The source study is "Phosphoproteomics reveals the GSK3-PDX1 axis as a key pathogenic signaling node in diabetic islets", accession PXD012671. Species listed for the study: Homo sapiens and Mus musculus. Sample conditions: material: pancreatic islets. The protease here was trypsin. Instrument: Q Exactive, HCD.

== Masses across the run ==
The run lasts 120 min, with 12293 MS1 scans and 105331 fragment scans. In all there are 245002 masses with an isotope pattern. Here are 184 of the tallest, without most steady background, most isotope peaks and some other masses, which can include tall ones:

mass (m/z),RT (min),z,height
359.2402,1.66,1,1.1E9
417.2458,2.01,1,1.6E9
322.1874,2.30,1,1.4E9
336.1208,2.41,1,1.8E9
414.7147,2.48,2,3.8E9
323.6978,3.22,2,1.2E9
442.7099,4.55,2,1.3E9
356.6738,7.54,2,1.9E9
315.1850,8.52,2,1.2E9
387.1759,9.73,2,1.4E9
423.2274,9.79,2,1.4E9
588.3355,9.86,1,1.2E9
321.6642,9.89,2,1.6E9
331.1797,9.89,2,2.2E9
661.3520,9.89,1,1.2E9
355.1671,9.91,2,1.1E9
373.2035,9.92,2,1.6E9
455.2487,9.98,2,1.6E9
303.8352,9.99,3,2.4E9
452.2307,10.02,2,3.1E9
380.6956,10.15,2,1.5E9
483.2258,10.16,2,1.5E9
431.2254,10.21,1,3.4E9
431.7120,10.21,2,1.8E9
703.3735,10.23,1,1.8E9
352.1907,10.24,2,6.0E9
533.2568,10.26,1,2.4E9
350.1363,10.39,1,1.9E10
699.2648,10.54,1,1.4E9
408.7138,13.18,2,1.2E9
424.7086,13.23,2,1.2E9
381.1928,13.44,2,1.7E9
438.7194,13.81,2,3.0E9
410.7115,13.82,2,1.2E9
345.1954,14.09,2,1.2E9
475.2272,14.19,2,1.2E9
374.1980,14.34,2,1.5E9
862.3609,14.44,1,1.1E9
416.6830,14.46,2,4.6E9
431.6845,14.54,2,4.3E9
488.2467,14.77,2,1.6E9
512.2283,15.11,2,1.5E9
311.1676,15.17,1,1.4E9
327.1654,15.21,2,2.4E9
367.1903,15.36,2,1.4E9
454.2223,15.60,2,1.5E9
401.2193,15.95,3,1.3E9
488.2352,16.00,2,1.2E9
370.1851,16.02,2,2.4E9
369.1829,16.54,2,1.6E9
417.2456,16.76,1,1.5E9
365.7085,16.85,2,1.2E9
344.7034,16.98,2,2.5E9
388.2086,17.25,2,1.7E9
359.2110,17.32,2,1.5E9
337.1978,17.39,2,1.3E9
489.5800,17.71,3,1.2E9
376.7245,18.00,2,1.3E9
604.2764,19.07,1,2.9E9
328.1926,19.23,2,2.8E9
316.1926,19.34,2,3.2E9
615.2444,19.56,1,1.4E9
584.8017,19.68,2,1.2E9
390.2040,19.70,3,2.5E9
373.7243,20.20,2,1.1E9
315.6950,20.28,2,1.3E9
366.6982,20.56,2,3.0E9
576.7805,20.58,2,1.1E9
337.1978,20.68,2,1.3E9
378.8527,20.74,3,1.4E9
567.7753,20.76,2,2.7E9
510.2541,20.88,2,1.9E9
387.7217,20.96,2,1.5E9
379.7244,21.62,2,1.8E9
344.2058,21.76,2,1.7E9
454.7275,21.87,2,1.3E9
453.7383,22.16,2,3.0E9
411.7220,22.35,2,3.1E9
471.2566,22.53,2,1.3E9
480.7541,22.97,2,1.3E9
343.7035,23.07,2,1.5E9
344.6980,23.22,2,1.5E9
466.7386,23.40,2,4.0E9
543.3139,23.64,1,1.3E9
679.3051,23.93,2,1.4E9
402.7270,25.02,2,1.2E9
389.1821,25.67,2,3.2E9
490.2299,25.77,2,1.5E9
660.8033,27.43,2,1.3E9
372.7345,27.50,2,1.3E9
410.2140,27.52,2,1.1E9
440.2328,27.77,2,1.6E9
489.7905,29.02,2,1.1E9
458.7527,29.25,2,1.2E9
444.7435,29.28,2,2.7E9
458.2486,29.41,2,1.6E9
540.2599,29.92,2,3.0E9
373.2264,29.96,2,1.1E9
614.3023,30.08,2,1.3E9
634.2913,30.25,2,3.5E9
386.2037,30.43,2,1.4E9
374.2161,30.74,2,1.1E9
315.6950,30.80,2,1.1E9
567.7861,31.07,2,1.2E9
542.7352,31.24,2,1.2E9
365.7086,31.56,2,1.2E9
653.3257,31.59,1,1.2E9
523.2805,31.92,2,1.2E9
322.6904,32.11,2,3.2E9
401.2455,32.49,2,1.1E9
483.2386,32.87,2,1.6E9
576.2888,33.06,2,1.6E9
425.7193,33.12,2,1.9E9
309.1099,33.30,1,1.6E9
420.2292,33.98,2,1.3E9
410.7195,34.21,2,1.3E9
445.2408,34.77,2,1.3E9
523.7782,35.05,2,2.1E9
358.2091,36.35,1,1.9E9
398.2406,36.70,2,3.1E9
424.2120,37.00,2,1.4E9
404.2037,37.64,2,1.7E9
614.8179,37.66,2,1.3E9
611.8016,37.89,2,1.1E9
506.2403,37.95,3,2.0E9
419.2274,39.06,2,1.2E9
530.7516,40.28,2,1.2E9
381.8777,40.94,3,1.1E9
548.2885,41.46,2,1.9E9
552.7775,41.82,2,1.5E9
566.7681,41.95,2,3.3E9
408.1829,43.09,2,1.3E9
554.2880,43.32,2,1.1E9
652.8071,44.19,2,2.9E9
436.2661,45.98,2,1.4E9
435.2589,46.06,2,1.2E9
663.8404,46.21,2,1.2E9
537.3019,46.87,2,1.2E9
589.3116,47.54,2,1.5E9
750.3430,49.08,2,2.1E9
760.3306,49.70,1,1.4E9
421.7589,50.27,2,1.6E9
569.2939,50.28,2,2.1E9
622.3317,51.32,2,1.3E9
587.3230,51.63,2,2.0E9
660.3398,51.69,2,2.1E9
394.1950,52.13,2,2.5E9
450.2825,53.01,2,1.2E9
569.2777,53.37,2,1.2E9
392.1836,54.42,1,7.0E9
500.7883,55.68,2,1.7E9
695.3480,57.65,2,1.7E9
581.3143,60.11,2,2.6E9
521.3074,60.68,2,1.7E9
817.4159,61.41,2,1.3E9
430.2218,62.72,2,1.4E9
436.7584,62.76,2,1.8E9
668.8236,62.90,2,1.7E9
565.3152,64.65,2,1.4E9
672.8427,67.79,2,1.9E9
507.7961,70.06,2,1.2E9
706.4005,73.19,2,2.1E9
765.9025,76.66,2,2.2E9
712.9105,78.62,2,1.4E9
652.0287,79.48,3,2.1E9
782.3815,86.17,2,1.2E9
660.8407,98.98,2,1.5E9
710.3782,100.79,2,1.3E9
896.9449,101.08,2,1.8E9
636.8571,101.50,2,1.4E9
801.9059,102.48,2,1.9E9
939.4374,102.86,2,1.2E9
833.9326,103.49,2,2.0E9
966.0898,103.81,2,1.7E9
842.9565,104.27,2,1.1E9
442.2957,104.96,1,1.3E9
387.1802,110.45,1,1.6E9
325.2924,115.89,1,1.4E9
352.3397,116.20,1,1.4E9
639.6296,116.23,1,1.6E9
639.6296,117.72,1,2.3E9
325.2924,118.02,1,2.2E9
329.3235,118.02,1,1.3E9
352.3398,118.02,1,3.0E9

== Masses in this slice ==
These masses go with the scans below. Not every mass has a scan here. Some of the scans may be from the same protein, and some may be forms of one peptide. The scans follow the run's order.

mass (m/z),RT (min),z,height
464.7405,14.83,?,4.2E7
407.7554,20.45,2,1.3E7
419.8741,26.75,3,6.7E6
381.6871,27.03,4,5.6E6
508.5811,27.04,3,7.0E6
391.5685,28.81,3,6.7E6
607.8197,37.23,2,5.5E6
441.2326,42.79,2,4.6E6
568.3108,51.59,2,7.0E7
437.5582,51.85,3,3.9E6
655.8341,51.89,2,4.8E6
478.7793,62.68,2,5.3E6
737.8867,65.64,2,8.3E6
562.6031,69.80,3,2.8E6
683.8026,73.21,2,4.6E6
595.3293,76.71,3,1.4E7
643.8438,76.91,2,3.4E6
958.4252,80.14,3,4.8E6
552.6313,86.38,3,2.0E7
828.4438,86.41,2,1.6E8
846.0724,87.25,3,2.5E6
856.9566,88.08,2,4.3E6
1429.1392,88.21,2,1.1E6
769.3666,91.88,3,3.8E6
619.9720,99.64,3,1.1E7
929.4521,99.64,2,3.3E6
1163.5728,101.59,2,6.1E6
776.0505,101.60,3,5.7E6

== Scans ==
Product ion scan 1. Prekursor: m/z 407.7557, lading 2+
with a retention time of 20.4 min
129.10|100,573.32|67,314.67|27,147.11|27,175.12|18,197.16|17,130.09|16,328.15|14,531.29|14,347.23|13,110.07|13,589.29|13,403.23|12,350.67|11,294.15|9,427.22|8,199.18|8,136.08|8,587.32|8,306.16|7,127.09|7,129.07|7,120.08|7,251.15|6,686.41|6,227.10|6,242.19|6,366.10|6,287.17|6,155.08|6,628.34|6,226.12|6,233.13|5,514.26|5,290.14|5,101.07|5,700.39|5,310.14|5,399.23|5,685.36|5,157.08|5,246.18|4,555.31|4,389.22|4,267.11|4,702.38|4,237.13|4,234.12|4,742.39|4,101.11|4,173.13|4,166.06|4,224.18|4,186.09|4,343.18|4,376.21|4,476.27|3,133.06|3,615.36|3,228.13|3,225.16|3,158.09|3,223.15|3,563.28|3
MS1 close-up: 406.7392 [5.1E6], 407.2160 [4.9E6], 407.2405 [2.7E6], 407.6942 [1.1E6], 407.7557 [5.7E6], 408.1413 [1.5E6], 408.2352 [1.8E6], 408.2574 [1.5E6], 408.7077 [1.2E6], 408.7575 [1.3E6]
Peptide: KIPETVK - 99%
Protein: Exocyst complex component 4 (EXOC4, Q96A65)
Explained peaks:
a1 101.11
y1-18 129.10
y1-17 130.09
y1 147.11
b2-18 224.18
b2-17 225.16
b2 242.19
y2 246.18
y5^2 287.17
internal PET-18 310.14
internal PET 328.15
y3 347.23
internal PETV 427.22
y4 476.27
y5-18 555.31
y5 573.32
y6 686.41

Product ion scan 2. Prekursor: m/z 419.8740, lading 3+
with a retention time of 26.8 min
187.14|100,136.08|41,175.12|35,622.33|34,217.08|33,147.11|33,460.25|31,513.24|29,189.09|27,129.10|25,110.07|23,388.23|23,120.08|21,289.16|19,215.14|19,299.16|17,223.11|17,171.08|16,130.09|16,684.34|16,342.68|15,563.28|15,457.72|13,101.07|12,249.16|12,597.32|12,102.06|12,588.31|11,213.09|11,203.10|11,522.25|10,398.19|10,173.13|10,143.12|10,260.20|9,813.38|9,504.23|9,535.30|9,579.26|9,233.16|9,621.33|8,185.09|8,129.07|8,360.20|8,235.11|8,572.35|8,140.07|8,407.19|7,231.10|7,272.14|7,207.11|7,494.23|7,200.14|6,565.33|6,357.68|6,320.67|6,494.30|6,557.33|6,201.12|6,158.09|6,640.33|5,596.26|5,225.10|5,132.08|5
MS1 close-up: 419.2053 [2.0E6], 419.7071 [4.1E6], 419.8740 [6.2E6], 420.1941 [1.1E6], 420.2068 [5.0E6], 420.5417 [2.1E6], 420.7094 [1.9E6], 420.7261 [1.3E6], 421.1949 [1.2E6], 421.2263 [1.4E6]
Peptide: TLETESHGLDR - 99%
Protein: Isoform 2 of Signal-induced proliferation-associated 1-like protein 1 (SIPA1L1, O43166-2) (or a close relative)
Explained peaks:
Imm-E 102.06
Imm-H 110.07
y1-17 158.09
y1 175.12
a2 187.14
b2 215.14
y2-18 272.14
y5^2 299.16
y6^2 342.68
y7-18^2 398.19
y7^2 407.19
y8^2 457.72
y4 460.25
y9-18^2 513.24
y9^2 522.25
y6 684.34
y7 813.38
Likely also present: TDSFVGGR [z=2] - b2 217.08, y3 289.16, y4 388.23, y5 535.30, y6 622.33

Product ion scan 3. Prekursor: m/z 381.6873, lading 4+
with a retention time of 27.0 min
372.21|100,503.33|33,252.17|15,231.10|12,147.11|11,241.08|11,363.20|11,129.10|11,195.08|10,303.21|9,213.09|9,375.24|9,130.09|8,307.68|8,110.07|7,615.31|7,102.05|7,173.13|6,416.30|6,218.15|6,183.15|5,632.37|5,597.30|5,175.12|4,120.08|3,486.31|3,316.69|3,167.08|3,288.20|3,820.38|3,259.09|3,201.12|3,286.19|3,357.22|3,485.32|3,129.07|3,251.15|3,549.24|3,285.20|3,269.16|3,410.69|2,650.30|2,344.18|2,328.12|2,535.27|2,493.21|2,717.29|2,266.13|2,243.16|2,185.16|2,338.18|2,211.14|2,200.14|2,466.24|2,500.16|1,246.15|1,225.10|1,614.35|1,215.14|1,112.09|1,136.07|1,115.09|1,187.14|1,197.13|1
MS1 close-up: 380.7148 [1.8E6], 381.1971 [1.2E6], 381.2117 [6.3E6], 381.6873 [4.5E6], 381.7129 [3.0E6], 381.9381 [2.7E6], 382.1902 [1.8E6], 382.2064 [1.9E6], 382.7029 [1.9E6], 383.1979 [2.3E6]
Peptide: SLHQVEISHC[+57.0215]DAK - 90%
Protein: Nischarin (NISCH, Q9Y2I1)
Explained peaks:
Imm-E 102.05
Imm-H 110.07
y1-18 129.10
y1-17 130.09
y1 147.11
a2 173.13
y2-18 200.14
b2 201.12
y2 218.15
b3 338.18
b4 466.24
y4 493.21
y6 717.29

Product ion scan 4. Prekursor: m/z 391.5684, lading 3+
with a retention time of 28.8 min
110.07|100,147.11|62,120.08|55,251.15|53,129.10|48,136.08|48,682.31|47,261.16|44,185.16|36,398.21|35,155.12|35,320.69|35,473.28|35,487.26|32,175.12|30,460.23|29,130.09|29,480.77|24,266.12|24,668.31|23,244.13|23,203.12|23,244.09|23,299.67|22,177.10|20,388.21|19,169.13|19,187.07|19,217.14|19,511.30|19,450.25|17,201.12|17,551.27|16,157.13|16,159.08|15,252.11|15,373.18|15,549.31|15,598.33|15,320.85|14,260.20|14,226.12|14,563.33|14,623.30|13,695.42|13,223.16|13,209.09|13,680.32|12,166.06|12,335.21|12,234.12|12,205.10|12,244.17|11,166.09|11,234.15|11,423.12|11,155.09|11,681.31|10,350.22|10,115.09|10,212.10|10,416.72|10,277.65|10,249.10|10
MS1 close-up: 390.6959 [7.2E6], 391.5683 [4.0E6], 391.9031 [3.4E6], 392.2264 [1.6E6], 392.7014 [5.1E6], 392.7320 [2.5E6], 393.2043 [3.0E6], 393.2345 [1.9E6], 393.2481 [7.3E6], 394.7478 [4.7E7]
Peptide: VLHQALLHNK - 99%
Protein: ATP-binding cassette sub-family C member 3 (ABCC3, O15438)
Explained peaks:
Imm-H 110.07
y1-18 129.10
y1-17 130.09
y1 147.11
a2 185.16
y2 261.16
y8^3 320.85
b3 350.22
y3 398.21
internal LHQA 450.25
y8^2 480.77
y4 511.30
b5 549.31
y6 695.42

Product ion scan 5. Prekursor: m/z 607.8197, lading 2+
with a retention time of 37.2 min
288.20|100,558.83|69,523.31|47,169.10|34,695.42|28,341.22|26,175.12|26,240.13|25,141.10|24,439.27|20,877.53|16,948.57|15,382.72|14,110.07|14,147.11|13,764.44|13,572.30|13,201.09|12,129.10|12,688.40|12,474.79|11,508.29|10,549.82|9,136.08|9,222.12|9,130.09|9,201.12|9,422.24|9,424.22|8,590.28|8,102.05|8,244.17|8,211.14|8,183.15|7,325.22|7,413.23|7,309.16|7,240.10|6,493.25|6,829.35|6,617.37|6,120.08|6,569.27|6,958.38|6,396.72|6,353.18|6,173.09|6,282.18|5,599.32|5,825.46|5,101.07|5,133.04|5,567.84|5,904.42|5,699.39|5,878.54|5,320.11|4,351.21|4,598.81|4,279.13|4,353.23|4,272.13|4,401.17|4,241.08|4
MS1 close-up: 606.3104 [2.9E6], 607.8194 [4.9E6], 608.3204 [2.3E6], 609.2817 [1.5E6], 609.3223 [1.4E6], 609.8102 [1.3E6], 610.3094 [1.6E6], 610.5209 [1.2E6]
Peptide: no confident match

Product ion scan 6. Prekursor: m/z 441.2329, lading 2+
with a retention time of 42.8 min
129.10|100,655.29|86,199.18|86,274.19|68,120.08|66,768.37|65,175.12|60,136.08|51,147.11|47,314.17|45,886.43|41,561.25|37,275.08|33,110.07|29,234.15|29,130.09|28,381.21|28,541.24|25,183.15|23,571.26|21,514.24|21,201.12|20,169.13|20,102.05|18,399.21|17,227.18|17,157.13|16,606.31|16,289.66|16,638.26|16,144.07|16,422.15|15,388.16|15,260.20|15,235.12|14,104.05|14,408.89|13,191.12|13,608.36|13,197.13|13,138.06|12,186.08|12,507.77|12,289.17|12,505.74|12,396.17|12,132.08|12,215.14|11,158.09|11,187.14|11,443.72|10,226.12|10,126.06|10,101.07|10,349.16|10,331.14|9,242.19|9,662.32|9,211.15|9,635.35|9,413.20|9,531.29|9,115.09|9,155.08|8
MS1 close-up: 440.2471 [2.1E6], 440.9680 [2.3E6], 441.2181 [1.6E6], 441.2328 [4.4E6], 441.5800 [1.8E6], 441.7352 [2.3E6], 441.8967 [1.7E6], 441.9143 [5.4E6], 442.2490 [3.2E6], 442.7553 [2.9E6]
Peptide: ILNC[+57.0215]FSK - 99%
Protein: ATP-binding cassette sub-family C member 3 (ABCC3, O15438)
Explained peaks:
Imm-F 120.08
y1-18 129.10
y1-17 130.09
y1 147.11
a2 199.18
b2 227.18
y2 234.15
y3 381.21
internal LNC[+57.0215] 388.16
internal NC[+57.0215]F 422.15
y4 541.24
y5-17 638.26
y5 655.29
y6 768.37

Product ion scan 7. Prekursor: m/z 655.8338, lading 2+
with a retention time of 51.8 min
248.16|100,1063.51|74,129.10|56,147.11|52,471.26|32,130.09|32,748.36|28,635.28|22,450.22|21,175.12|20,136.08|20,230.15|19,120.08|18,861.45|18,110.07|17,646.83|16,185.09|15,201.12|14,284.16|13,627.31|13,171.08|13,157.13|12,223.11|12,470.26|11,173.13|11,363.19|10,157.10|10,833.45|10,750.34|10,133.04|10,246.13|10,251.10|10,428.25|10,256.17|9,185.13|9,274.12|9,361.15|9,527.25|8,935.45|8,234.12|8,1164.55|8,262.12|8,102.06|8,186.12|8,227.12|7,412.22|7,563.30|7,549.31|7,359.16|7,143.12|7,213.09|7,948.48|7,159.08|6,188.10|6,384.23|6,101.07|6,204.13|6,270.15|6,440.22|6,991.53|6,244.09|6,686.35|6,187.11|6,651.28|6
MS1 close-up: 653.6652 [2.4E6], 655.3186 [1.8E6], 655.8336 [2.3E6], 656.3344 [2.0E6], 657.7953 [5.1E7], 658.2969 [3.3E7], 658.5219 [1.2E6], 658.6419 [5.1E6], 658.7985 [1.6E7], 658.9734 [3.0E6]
Peptide: SRDFEIISDTK - 99%
Protein: ATP-binding cassette sub-family C member 3 (ABCC3, O15438)
Explained peaks:
Imm-E 102.06
Imm-F 120.08
y1-18 129.10
y1-17 130.09
y1 147.11
internal IS-28 173.13
internal IS 201.12
b2-17 227.12
y2-18 230.15
y2 248.16
b3 359.16
y3 363.19
y4 450.22
y5 563.30
b5 635.28
precursor-18^2 646.83
b6 748.36
a7 833.45
b7 861.45
b8 948.48
b9 1063.51
b10 1164.55

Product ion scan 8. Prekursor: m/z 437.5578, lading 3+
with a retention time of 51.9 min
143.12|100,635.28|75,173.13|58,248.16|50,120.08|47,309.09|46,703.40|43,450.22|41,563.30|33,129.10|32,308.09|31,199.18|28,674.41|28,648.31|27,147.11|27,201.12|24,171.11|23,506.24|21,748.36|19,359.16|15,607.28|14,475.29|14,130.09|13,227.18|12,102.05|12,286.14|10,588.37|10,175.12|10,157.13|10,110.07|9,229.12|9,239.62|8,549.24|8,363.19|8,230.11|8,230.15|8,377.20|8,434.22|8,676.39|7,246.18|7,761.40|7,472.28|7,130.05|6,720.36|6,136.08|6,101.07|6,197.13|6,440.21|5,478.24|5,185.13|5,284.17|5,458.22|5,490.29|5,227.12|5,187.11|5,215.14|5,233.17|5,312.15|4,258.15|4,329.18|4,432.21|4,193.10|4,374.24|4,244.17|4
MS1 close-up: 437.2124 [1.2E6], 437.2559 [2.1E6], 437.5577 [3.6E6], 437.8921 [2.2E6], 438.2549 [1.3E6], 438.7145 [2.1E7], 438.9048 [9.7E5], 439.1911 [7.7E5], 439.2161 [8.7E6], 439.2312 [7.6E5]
The same neutral mass as scan 7, in a different charge state and at about the same time. The peaks in common include scan 7's b3, b5, b6, y1, y2, y3, y4 and y5.
Peptide: SRDFEIISDTK - 99%
Protein: ATP-binding cassette sub-family C member 3 (ABCC3, O15438)
Explained peaks:
Imm-E 102.05
Imm-F 120.08
y1-18 129.10
y1-17 130.09
y1 147.11
b2-17 227.12
y2-18 230.15
y2 248.16
b3 359.16
y3 363.19
y4-18 432.21
y4 450.22
a4 478.24
b4 506.24
y5 563.30
a5 607.28
b5 635.28
y6 676.39
a6 720.36
b6 748.36
Likely also present: GIDLTQVK [z=2] - b2 171.11, y2 246.18, b3 286.14, y3 374.24, y4 475.29, y5 588.37, y6 703.40

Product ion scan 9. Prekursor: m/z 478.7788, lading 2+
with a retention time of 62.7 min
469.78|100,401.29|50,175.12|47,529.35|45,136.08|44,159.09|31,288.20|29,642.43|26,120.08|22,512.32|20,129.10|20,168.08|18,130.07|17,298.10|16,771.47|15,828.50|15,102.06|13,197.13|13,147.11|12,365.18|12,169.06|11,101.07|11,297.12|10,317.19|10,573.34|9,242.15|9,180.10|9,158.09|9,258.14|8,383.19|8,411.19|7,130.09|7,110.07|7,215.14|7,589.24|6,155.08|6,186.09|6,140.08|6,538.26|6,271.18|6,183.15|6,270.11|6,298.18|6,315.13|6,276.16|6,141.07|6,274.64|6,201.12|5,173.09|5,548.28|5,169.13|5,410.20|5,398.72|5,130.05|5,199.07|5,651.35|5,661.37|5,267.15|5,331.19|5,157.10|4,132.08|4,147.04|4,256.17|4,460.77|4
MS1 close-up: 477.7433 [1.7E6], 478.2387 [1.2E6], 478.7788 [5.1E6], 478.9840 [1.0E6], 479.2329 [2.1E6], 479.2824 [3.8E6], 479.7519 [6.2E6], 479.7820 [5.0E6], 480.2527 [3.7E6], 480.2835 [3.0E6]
Peptide: QGELQLLR - 99%
Protein: ATP-binding cassette sub-family C member 3 (ABCC3, O15438)
Explained peaks:
a1 101.07
Imm-E 102.06
a2 158.09
b2-18 168.08
b2-17 169.06
y1 175.12
b2 186.09
internal LQ 242.15
y2-17 271.18
y2 288.20
b3-18 297.12
b3-17 298.10
b3 315.13
y3 401.29
b4-18 410.20
b4-17 411.19
precursor-18^2 469.78
y4-17 512.32
y4 529.35
b5-18 538.26
y5 642.43
b6-18 651.35
y6 771.47
y7 828.50

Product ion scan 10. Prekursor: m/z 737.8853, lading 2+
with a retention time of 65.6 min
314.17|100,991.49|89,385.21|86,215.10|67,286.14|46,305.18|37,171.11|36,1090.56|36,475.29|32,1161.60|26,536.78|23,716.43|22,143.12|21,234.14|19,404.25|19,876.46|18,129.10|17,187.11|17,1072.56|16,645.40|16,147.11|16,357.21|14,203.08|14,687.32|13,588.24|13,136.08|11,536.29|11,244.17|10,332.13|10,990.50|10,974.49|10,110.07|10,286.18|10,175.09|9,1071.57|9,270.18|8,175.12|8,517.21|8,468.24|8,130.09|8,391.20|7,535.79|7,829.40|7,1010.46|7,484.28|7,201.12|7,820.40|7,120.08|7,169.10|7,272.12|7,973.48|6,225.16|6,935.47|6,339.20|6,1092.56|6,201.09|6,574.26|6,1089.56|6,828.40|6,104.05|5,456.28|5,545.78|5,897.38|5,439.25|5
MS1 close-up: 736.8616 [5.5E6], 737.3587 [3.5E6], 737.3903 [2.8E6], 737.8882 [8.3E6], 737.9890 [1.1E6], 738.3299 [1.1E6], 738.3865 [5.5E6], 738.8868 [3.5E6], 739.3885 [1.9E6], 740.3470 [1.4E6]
Peptide: VDVAVN[+0.9840]C[+57.0215]AGIAVASK - 99%
Protein: 3-hydroxyacyl-CoA dehydrogenase type-2 (HSD17B10, Q99714)
Explained peaks:
y1-18 129.10
y1-17 130.09
internal VA-28 143.12
y1 147.11
internal VA 171.11
a2 187.11
b2 215.10
y2 234.14
internal VAV 270.18
internal DVA 286.14
a3 286.18
y3 305.18
b3 314.17
a4 357.21
b4 385.21
y4 404.25
a5 456.28
y5 475.29
b5 484.28
y11^2 545.78
y7 645.40
y8 716.43
y9 876.46
y10-18 973.48
y10 991.49
y11-18 1072.56
y11 1090.56
y12 1161.60

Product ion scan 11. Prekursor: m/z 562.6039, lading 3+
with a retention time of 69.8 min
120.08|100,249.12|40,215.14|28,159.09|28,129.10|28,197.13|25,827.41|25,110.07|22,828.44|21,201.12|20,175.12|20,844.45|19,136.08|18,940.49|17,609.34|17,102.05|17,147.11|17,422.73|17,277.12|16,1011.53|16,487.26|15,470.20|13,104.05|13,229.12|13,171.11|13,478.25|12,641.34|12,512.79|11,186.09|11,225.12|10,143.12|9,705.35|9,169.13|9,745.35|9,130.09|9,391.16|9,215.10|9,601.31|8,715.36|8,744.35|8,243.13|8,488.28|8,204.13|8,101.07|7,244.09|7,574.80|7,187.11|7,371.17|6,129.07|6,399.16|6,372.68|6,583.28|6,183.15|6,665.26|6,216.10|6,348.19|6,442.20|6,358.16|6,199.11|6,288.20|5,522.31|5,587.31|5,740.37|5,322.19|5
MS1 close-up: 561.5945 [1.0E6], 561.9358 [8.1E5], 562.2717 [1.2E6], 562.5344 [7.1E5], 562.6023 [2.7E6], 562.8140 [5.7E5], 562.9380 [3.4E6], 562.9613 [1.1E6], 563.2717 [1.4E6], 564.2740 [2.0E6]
Peptide: FESSSHAISMSAYLR - 99%
Protein: Exocyst complex component 4 (EXOC4, Q96A65)
Explained peaks:
Imm-E 102.05
Imm-M 104.05
Imm-H 110.07
Imm-F 120.08
Imm-Y 136.08
y1 175.12
a2 249.12
b2 277.12
y2 288.20
internal HAI 322.19
internal AYL 348.19
internal SSSH 399.16
y4 522.31
y10^2 574.80
y5 609.34
y13^2 705.35
y6 740.37
y7 827.41
y8 940.49
y9 1011.53

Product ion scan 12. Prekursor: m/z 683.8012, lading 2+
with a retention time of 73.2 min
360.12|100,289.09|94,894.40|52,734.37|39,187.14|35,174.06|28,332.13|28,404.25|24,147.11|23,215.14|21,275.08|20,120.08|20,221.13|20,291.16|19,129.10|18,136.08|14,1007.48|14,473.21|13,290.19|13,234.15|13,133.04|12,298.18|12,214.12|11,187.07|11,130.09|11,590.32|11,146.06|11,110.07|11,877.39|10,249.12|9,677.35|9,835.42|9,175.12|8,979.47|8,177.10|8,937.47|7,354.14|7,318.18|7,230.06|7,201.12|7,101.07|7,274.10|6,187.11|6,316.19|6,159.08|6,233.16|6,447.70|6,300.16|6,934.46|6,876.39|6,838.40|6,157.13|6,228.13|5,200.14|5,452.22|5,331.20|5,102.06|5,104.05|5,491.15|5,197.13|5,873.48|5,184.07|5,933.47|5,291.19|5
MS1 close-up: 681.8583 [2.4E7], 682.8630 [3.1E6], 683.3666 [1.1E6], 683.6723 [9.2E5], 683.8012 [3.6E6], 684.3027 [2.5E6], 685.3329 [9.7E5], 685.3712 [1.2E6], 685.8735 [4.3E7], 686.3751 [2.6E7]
Peptide: [+42.0106]-MDALC[+57.0215]GSGELGSK - 99%
Protein: ATP-binding cassette sub-family C member 3 (ABCC3, O15438)
Explained peaks:
Imm-E 102.06
Imm-M 104.05
y1-18 129.10
y1-17 130.09
Imm-C(cam) 133.04
a1 146.06
y1 147.11
internal DA-28 159.08
b1 174.06
internal DA 187.07
y2 234.15
b2 289.09
internal DAL 300.16
a3 332.13
b3 360.12
y4 404.25
y9^2 447.70
b4 473.21
y6 590.32
y7 677.35
y8 734.37
y9-18 876.39
y9 894.40
y10 1007.48
Likely also present: TLTIVDTGIGM[+15.9949]TK [z=2] - b2 215.14, b3 316.19, y4 452.22, y8 838.40, y9 937.47

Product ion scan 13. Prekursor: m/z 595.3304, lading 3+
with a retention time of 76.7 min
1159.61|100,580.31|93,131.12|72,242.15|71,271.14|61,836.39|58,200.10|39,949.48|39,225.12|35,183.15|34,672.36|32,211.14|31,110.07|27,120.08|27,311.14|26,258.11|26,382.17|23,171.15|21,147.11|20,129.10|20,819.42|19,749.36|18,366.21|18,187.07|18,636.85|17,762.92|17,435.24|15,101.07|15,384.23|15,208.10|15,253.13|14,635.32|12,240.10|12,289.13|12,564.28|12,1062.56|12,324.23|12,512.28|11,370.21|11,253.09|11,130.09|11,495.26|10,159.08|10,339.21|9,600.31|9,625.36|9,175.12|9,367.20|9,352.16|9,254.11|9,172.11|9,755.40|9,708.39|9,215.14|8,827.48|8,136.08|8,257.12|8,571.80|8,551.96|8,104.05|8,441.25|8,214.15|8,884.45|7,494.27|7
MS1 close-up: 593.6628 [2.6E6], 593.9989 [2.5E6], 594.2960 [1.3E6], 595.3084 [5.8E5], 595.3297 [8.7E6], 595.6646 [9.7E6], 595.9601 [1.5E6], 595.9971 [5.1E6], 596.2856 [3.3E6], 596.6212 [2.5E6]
Peptide: LQQAALPLLSNAEC[+57.0215]KK - 99%
Protein: Chymotrypsinogen B2 (CTRB2, Q6GPI1) (or a close relative)
Explained peaks:
Imm-Q 101.07
y1-18 129.10
y1-17 130.09
y1 147.11
internal QA-28 172.11
internal LP-28 183.15
internal QA 200.10
internal LP 211.14
a2 214.15
b2-17 225.12
b2 242.15
internal QQ 257.12
internal QAA 271.14
internal C[+57.0215]K 289.13
internal LPL 324.23
b3 370.21
y3 435.24
b4 441.25
b5-18 494.27
b5-17 495.26
b5 512.28
y4 564.28
y10-17^2 571.80
y10^2 580.31
b6 625.36
y5 635.32
y11^2 636.85
y6 749.36
y14-18^2 762.92
y7 836.39
y8 949.48
y9 1062.56
y10 1159.61

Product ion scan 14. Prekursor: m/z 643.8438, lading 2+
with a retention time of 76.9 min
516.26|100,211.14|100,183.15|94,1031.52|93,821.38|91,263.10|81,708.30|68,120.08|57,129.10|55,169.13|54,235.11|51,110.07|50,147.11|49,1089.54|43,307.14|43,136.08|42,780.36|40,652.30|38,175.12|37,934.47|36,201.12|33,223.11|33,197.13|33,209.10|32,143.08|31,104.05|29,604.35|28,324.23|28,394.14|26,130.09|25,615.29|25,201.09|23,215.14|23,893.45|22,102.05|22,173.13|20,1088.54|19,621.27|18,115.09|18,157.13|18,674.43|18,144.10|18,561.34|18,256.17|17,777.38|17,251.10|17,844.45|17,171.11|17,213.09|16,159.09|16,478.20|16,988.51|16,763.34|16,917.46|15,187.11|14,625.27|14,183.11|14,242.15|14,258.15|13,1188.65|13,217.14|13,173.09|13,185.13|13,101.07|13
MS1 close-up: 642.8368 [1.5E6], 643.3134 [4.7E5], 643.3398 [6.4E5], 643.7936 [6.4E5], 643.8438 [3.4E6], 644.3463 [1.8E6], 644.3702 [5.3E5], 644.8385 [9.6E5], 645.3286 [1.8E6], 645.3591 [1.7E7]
Peptide: AALPLLSNAEC[+57.0215]K - 99%
Protein: Chymotrypsinogen B2 (CTRB2, Q6GPI1) (or a close relative)
Explained peaks:
Imm-E 102.05
a2 115.09
y1-18 129.10
y1-17 130.09
b2 143.08
y1 147.11
b3 256.17
y2 307.14
internal LPL 324.23
y9^2 516.26
y5 621.27
y6 708.30
y7 821.38
y8 934.47
y9 1031.52

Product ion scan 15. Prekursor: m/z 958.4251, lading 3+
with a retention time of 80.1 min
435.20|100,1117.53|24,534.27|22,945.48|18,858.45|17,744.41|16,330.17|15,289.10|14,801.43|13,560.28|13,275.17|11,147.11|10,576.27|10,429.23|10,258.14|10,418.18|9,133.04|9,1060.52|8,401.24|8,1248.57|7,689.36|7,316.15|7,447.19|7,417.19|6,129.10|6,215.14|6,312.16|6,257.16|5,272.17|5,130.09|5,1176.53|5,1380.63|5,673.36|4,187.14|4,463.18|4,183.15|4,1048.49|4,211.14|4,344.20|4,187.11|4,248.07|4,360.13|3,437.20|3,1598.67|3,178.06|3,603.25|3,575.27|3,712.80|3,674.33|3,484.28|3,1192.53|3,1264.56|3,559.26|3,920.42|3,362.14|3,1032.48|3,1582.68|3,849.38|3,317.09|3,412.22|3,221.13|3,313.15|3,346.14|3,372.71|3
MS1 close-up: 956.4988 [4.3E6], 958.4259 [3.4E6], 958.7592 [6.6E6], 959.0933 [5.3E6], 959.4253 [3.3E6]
Peptide: ITDVM[+15.9949]IC[+57.0215]AGASGVSSC[+57.0215]MGDSGGPLVC[+57.0215]QK - 99%
Protein: Chymotrypsinogen B2 (CTRB2, Q6GPI1) (or a close relative)
Explained peaks:
y1-18 129.10
y1-17 130.09
Imm-C(cam) 133.04
y1 147.11
internal PL-28 183.15
internal VS 187.11
a2 187.14
internal PL 211.14
b2 215.14
internal SC[+57.0215] 248.07
y2-18 257.16
y2-17 258.14
y2 275.17
internal C[+57.0215]Q 289.10
b3-18 312.16
internal TDV 316.15
b3 330.17
internal C[+57.0215]AGA 360.13
internal DVM[+15.9949] 362.14
y6^2 372.71
a4 401.24
y3-18 417.19
y3-17 418.18
b4 429.23
y3 435.20
internal TDVM[+15.9949] 463.18
y4 534.27
b5 576.27
b6 689.36
y6 744.41
y7 801.43
b7 849.38
y8 858.45
b8 920.42
y9 945.48
b10 1048.49
y10 1060.52
y11 1117.53
b12 1192.53
y12 1248.57
y15 1582.68

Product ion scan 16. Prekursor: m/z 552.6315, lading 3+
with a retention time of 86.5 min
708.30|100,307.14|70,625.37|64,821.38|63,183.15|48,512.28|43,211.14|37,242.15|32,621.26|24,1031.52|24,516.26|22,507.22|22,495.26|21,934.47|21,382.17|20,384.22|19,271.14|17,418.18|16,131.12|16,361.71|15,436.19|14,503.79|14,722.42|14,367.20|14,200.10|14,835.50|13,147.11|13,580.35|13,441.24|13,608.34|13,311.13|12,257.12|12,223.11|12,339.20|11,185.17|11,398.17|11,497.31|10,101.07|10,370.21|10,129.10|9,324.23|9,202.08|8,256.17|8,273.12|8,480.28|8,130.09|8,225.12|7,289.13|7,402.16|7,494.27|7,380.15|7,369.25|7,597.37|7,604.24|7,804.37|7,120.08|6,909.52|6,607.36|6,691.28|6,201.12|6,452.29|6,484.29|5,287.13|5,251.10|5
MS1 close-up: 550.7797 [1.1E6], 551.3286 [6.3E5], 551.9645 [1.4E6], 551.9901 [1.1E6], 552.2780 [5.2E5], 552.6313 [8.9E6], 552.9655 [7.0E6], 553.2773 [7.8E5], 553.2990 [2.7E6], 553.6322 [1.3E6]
Against scan 13, this peptide measures about 128.10 Da lighter. Shared peaks include scan 13's b2, b3, b4, b5, b6 and y1. Moved by the same mass: that scan's y3 to 307.14 (y2 here), y4 to 436.19 (y3 here), y5 to 507.22 (y4 here), y6 to 621.26 (y5 here), y7 to 708.30 (y6 here).
Peptide: LQQAALPLLSNAEC[+57.0215]K - 99%
Protein: Chymotrypsinogen B2 (CTRB2, Q6GPI1) (or a close relative)
Explained peaks:
Imm-Q 101.07
y1-18 129.10
y1-17 130.09
y1 147.11
internal LP-28 183.15
internal QA 200.10
internal LS 201.12
internal SN 202.08
internal LP 211.14
b2-17 225.12
b2 242.15
internal AAL 256.17
internal QQ 257.12
internal QAA 271.14
internal SNA 273.12
y2-18 289.13
y2 307.14
y5^2 311.13
internal LPL 324.23
b3 370.21
internal QAAL 384.22
internal SNAE 402.16
y3-18 418.18
y3 436.19
b4 441.24
a5 484.29
b5-18 494.27
b5-17 495.26
y4 507.22
b5 512.28
y9^2 516.26
a6 597.37
y5-17 604.24
b6-18 607.36
b6-17 608.34
y5 621.26
b6 625.37
y6-17 691.28
y6 708.30
b7 722.42
y7 821.38
b8 835.50
y8 934.47
y9 1031.52

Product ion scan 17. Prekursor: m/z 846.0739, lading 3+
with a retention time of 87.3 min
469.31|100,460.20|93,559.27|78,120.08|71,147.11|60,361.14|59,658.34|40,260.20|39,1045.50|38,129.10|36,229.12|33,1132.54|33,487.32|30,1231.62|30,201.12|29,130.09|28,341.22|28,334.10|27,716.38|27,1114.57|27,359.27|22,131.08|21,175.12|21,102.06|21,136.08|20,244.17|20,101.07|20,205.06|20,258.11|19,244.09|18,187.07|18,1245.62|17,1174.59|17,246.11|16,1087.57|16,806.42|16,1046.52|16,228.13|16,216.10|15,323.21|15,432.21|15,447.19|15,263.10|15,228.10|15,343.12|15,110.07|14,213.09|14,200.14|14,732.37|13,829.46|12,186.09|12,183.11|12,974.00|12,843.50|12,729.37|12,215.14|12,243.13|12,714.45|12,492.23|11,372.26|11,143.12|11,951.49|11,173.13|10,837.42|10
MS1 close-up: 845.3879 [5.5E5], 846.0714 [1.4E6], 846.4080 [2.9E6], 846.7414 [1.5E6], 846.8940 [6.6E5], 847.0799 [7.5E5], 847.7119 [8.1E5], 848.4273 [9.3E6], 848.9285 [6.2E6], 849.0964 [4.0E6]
Peptide: [+57.0215]-TSDVVVAGEFDQGSDEENIQVLK - 75%
Protein: Chymotrypsinogen B2 (CTRB2, Q6GPI1) (or a close relative), if the peptide is right
Explained peaks:
Imm-Q 101.07
Imm-E 102.06
Imm-F 120.08
y1-18 129.10
y1-17 130.09
a1 131.08
y1 147.11
internal QG 186.09
internal GE 187.07
internal NI-28 200.14
internal DQ-28 216.10
b2-18 228.10
internal NI 228.13
internal DQ 244.09
y4^2 244.17
b2 246.11
internal AGE 258.11
y2 260.20
internal FD 263.10
internal IQV 341.22
b3-18 343.12
y3 359.27
b3 361.14
a4 432.21
b4 460.20
y4-18 469.31
y4 487.32
b5 559.27
b6 658.34
y6 714.45
b7 729.37
y7 843.50
y9 1087.57
y10 1174.59
y11 1231.62

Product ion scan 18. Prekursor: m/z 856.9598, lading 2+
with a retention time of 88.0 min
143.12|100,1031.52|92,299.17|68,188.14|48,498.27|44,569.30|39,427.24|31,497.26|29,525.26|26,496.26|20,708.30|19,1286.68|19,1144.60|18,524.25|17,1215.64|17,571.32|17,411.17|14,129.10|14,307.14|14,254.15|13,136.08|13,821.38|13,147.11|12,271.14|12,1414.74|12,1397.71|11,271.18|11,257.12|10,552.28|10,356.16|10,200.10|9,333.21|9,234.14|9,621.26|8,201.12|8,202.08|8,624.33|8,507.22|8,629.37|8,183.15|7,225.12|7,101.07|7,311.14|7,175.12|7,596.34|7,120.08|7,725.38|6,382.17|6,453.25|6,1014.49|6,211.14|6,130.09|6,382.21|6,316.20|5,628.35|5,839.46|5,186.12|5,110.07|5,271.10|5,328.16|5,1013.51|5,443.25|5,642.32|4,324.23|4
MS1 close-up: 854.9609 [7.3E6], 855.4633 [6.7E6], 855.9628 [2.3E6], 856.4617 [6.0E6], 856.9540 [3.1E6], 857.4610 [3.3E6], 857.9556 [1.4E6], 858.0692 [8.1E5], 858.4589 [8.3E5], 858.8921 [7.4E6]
Peptide: [+57.0215]-LQQAALPLLSNAEC[+57.0215]K - 40%
Protein: Chymotrypsinogen B2 (CTRB2, Q6GPI1) (or a close relative), if the peptide is right
Explained peaks:
Imm-Q 101.07
y1-18 129.10
y1-17 130.09
a1 143.12
y1 147.11
internal LP-28 183.15
internal QA 200.10
internal LS 201.12
internal SN 202.08
internal LP 211.14
internal QQ 257.12
internal QAA 271.14
a2 271.18
b2 299.17
y2 307.14
internal LPL 324.23
internal QQA 328.16
b4 498.27
y4 507.22
b5-17 552.28
b5 569.30
internal PLLSNA 596.34
y5 621.26
y6 708.30
y7 821.38
y9-18 1013.51
y9-17 1014.49
y9 1031.52
y10 1144.60
y11 1215.64
y12 1286.68
y13-17 1397.71
y13 1414.74

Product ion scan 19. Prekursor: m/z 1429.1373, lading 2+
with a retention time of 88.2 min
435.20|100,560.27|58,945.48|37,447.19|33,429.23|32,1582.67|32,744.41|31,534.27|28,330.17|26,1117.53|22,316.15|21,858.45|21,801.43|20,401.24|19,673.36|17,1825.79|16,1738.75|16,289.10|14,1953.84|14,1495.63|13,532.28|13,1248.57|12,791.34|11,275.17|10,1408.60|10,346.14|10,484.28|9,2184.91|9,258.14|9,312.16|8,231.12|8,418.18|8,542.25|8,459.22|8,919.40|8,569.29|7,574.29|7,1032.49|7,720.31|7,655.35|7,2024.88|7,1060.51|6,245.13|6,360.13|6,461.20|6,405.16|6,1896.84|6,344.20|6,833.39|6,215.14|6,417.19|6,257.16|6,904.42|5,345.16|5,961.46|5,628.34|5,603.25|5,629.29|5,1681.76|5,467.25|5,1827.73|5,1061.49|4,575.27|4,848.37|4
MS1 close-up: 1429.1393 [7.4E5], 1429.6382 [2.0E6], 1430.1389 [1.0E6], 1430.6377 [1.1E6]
Relative to scan 15, this peptide measures about 15.99 Da lighter. The peaks in common include that scan's y6, y7, y8, y9, y10, y11, y12 and y15. Shifted by that mass: that scan's b5 to 560.27, b6 to 673.36, b7 to 833.39, b8 to 904.42, b10 to 1032.49.
Peptide: ITDVMIC[+57.0215]AGASGVSSC[+57.0215]MGDSGGPLVC[+57.0215]QK - 99%
Protein: Chymotrypsinogen B2 (CTRB2, Q6GPI1) (or a close relative)
Explained peaks:
b2 215.14
internal VM 231.12
internal MI 245.13
y2-18 257.16
y2-17 258.14
y2 275.17
internal C[+57.0215]Q 289.10
b3-18 312.16
internal TDV 316.15
b3 330.17
internal VMI 344.20
internal IC[+57.0215]A 345.16
internal DVM 346.14
internal C[+57.0215]AGA 360.13
a4 401.24
internal MIC[+57.0215] 405.16
y3-18 417.19
y3-17 418.18
b4 429.23
y3 435.20
internal TDVM 447.19
internal DVMI 459.22
a5 532.28
y4 534.27
b5 560.27
b6-18 655.35
b6 673.36
y6 744.41
y7 801.43
b7 833.39
y8 858.45
b8 904.42
y9 945.48
b9 961.46
b10 1032.49
y10 1060.51
y11 1117.53
y12 1248.57
y13 1408.60
y14 1495.63
y15 1582.67
y17 1738.75
y18 1825.79
y19 1896.84
y20 1953.84
y21 2024.88
y22 2184.91

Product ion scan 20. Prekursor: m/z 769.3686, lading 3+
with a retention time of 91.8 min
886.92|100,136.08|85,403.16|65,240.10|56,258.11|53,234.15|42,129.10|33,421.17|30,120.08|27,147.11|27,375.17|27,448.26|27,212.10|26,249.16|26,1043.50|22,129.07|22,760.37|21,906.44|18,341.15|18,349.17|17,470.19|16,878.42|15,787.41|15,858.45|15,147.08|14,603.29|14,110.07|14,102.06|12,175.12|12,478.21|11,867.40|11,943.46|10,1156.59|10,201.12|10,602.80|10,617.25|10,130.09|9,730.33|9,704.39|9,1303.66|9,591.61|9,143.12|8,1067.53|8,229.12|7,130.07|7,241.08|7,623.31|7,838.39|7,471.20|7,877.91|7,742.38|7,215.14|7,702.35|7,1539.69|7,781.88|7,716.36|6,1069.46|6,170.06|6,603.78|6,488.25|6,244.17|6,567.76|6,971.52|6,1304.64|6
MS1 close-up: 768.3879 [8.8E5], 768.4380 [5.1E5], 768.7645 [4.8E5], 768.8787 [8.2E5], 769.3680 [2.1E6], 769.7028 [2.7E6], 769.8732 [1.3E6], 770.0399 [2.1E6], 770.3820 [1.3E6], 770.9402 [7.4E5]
Peptide: EQYIPNEEFLHSDLLEDSK - 99%
Protein: Arylamine N-acetyltransferase 1 (NAT1, P18440)
Explained peaks:
a1 102.06
Imm-H 110.07
Imm-F 120.08
y1-18 129.10
y1-17 130.09
Imm-Y 136.08
y1 147.11
internal DL-28 201.12
internal PN 212.10
internal DL 229.12
y2 234.15
b2-18 240.10
b2-17 241.08
b2 258.11
internal PNE 341.15
y3 349.17
b3-18 403.16
b3 421.17
internal PNEE 470.19
y4 478.21
internal YIPN 488.25
internal PNEEF 617.25
y6 704.39
y14^2 838.39
y15-18^2 877.91
y15-17^2 878.42
y15^2 886.92
y8 906.44
y16^2 943.46
y9 1043.50
y10 1156.59
y11 1303.66

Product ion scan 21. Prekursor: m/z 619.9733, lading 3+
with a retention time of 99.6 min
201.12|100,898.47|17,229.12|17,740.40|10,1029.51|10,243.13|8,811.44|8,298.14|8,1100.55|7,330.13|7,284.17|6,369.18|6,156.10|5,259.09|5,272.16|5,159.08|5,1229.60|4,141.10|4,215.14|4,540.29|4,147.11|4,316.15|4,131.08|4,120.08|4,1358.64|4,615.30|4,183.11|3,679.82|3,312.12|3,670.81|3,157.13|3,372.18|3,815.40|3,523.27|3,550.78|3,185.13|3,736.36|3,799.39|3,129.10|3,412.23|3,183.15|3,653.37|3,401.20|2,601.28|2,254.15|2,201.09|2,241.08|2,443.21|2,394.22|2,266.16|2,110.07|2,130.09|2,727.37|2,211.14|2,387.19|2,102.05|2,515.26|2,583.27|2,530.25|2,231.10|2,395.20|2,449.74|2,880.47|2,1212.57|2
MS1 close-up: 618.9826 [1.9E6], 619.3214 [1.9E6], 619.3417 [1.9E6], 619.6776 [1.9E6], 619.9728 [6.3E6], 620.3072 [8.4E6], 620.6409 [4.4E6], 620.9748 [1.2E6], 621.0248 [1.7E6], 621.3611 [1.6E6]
Peptide: DISAIEEAMSASLQQHK - 99%
Protein: Exocyst complex component 4 (EXOC4, Q96A65)
Explained peaks:
Imm-E 102.05
Imm-H 110.07
y1-18 129.10
y1-17 130.09
internal SA-28 131.08
y1 147.11
internal AI-28 157.13
internal SA 159.08
internal AI 185.13
internal EA 201.09
a2 201.12
internal IE-28 215.14
b2 229.12
internal EE-28 231.10
internal EE-18 241.08
internal IE 243.13
internal ISA-18 254.15
internal EE 259.09
y2-18 266.16
internal ISA 272.16
y2 284.17
b3-18 298.14
internal EEA-18 312.12
b3 316.15
internal EEA 330.13
b4-18 369.18
internal IEE 372.18
b4 387.19
y3-18 394.22
y3-17 395.20
internal SAIE 401.20
y3 412.23
internal AIEE 443.21
y8^2 449.74
y9^2 515.26
y4-17 523.27
y4 540.29
y10^2 550.78
y11^2 615.30
y5 653.37
y12-18^2 670.81
y12^2 679.82
y13^2 736.36
y6 740.40
y7 811.44
y15^2 815.40
y8-18 880.47
y8 898.47
y9 1029.51
y10 1100.55
y11-17 1212.57
y11 1229.60
y12 1358.64

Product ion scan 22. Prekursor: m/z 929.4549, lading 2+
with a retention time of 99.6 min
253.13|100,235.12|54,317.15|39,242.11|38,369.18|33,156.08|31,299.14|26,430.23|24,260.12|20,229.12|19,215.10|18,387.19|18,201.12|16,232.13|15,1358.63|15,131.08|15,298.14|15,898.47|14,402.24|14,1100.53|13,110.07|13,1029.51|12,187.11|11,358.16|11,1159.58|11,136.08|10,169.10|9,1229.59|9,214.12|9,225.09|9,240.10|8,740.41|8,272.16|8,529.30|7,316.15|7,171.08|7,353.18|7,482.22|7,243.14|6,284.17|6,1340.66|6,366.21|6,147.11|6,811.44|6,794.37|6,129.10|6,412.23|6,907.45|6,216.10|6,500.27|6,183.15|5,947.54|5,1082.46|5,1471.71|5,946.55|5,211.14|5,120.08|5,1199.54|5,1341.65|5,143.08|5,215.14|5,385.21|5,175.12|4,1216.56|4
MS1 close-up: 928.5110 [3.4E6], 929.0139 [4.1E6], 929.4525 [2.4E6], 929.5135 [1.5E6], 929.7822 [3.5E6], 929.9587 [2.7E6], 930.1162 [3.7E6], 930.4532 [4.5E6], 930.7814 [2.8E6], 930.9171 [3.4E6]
The same neutral mass as scan 21, at another charge and at about the same time. The peaks in common include scan 21's y2, y3, y6, y7, y8, y9, y11 and y12.
Peptide: DISAIEEAMSASLQQHK - 99%
Protein: Exocyst complex component 4 (EXOC4, Q96A65)
Explained peaks:
Imm-H 110.07
y1-18 129.10
y1 147.11
a2 201.12
b2 229.12
internal ISA 272.16
y2 284.17
b3-18 298.14
b3 316.15
b4-18 369.18
b4 387.19
y3 412.23
b5 500.27
y6 740.41
y7 811.44
y8 898.47
y9 1029.51
y11 1229.59
y12 1358.63
y13 1471.71

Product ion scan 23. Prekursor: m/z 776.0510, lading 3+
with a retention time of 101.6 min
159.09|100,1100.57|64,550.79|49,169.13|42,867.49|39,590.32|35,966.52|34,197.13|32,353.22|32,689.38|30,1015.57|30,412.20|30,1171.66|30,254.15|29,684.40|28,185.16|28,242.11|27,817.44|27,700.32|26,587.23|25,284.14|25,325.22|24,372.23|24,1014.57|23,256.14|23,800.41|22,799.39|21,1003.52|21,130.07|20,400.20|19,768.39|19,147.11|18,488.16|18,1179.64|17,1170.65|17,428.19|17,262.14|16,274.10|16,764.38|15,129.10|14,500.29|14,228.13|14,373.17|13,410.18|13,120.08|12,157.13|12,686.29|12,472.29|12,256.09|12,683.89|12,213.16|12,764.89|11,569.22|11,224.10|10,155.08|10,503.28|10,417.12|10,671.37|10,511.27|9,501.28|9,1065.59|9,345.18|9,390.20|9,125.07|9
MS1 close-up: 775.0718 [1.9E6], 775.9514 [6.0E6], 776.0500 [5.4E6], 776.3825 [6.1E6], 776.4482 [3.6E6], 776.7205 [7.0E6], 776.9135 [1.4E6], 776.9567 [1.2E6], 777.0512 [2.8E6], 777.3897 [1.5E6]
Peptide: IVN[+0.9840]GEDAVPGSWPWQVSLQDK - 90%
Protein: Chymotrypsinogen B2 (CTRB2, Q6GPI1) (or a close relative)
Explained peaks:
y1-18 129.10
y1 147.11
Imm-W 159.09
a2 185.16
b2 213.16
internal PGS-18 224.10
internal PGS 242.11
internal VPG 254.15
y2 262.14
y3-17 373.17
y3 390.20
internal PWQ 412.20
internal N[+0.9840]GED 417.12
internal PGSW 428.19
y4 503.28
internal PWQV 511.27
y9^2 550.79
y5 590.32
y6-18 671.37
y6 689.38
b7 700.32
y13^2 764.38
b8 799.39
y7-17 800.41
y7 817.44
y8 1003.52
y9 1100.57

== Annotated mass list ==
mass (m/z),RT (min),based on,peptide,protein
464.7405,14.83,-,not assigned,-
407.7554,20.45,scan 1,KIPETVK,EXOC4
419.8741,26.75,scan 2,TLETESHGLDR,SIPA1L1 (or a close relative)
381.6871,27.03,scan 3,SLHQVEISHC[+57.0215]DAK,NISCH
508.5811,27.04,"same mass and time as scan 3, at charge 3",SLHQVEISHC[+57.0215]DAK,NISCH
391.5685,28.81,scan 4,VLHQALLHNK,ABCC3
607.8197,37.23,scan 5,not assigned,-
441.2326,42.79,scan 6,ILNC[+57.0215]FSK,ABCC3
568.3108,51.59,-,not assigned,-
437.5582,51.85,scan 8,SRDFEIISDTK,ABCC3
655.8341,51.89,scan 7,SRDFEIISDTK,ABCC3
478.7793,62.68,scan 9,QGELQLLR,ABCC3
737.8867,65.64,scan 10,VDVAVN[+0.9840]C[+57.0215]AGIAVASK,HSD17B10
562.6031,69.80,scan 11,FESSSHAISMSAYLR,EXOC4
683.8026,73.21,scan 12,[+42.0106]-MDALC[+57.0215]GSGELGSK,ABCC3
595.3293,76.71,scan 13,LQQAALPLLSNAEC[+57.0215]KK,CTRB2 (or a close relative)
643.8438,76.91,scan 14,AALPLLSNAEC[+57.0215]K,CTRB2 (or a close relative)
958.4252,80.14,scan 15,ITDVM[+15.9949]IC[+57.0215]AGASGVSSC[+57.0215]MGDSGGPLVC[+57.0215]QK,CTRB2 (or a close relative)
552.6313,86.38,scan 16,LQQAALPLLSNAEC[+57.0215]K,CTRB2 (or a close relative)
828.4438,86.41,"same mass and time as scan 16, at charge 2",LQQAALPLLSNAEC[+57.0215]K,CTRB2 (or a close relative)
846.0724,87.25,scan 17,[+57.0215]-TSDVVVAGEFDQGSDEENIQVLK (uncertain),"CTRB2 (or a close relative), if the peptide is right"
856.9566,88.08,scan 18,[+57.0215]-LQQAALPLLSNAEC[+57.0215]K (only a guess),"CTRB2 (or a close relative), if the peptide is right"
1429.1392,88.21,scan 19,ITDVMIC[+57.0215]AGASGVSSC[+57.0215]MGDSGGPLVC[+57.0215]QK,CTRB2 (or a close relative)
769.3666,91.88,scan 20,EQYIPNEEFLHSDLLEDSK,NAT1
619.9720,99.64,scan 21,DISAIEEAMSASLQQHK,EXOC4
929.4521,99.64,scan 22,DISAIEEAMSASLQQHK,EXOC4
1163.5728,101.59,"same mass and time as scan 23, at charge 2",IVN[+0.9840]GEDAVPGSWPWQVSLQDK,CTRB2 (or a close relative)
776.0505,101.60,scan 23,IVN[+0.9840]GEDAVPGSWPWQVSLQDK,CTRB2 (or a close relative)

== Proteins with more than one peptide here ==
- Scans 1, 11, 21 and 22: 3 peptides of Exocyst complex component 4 (EXOC4, Q96A65). These scans cover residues 291-297, 444-458 and 820-836 of its 974 residues.
- Scans 4, 6, 7, 8, 9 and 12: 5 peptides of ATP-binding cassette sub-family C member 3 (ABCC3, O15438). These scans cover residues 1-13, 519-526, 1043-1052, 1068-1074 and 1167-1177 of its 1527 residues.
- Scans 13, 14, 15, 16, 19 and 23: 5 peptides of Chymotrypsinogen B2 (CTRB2, Q6GPI1). These scans cover residues 34-54, 173-188 and 194-221 of its 263 residues. Each could also come from a close relative. Scans 17 and 18 may belong here too.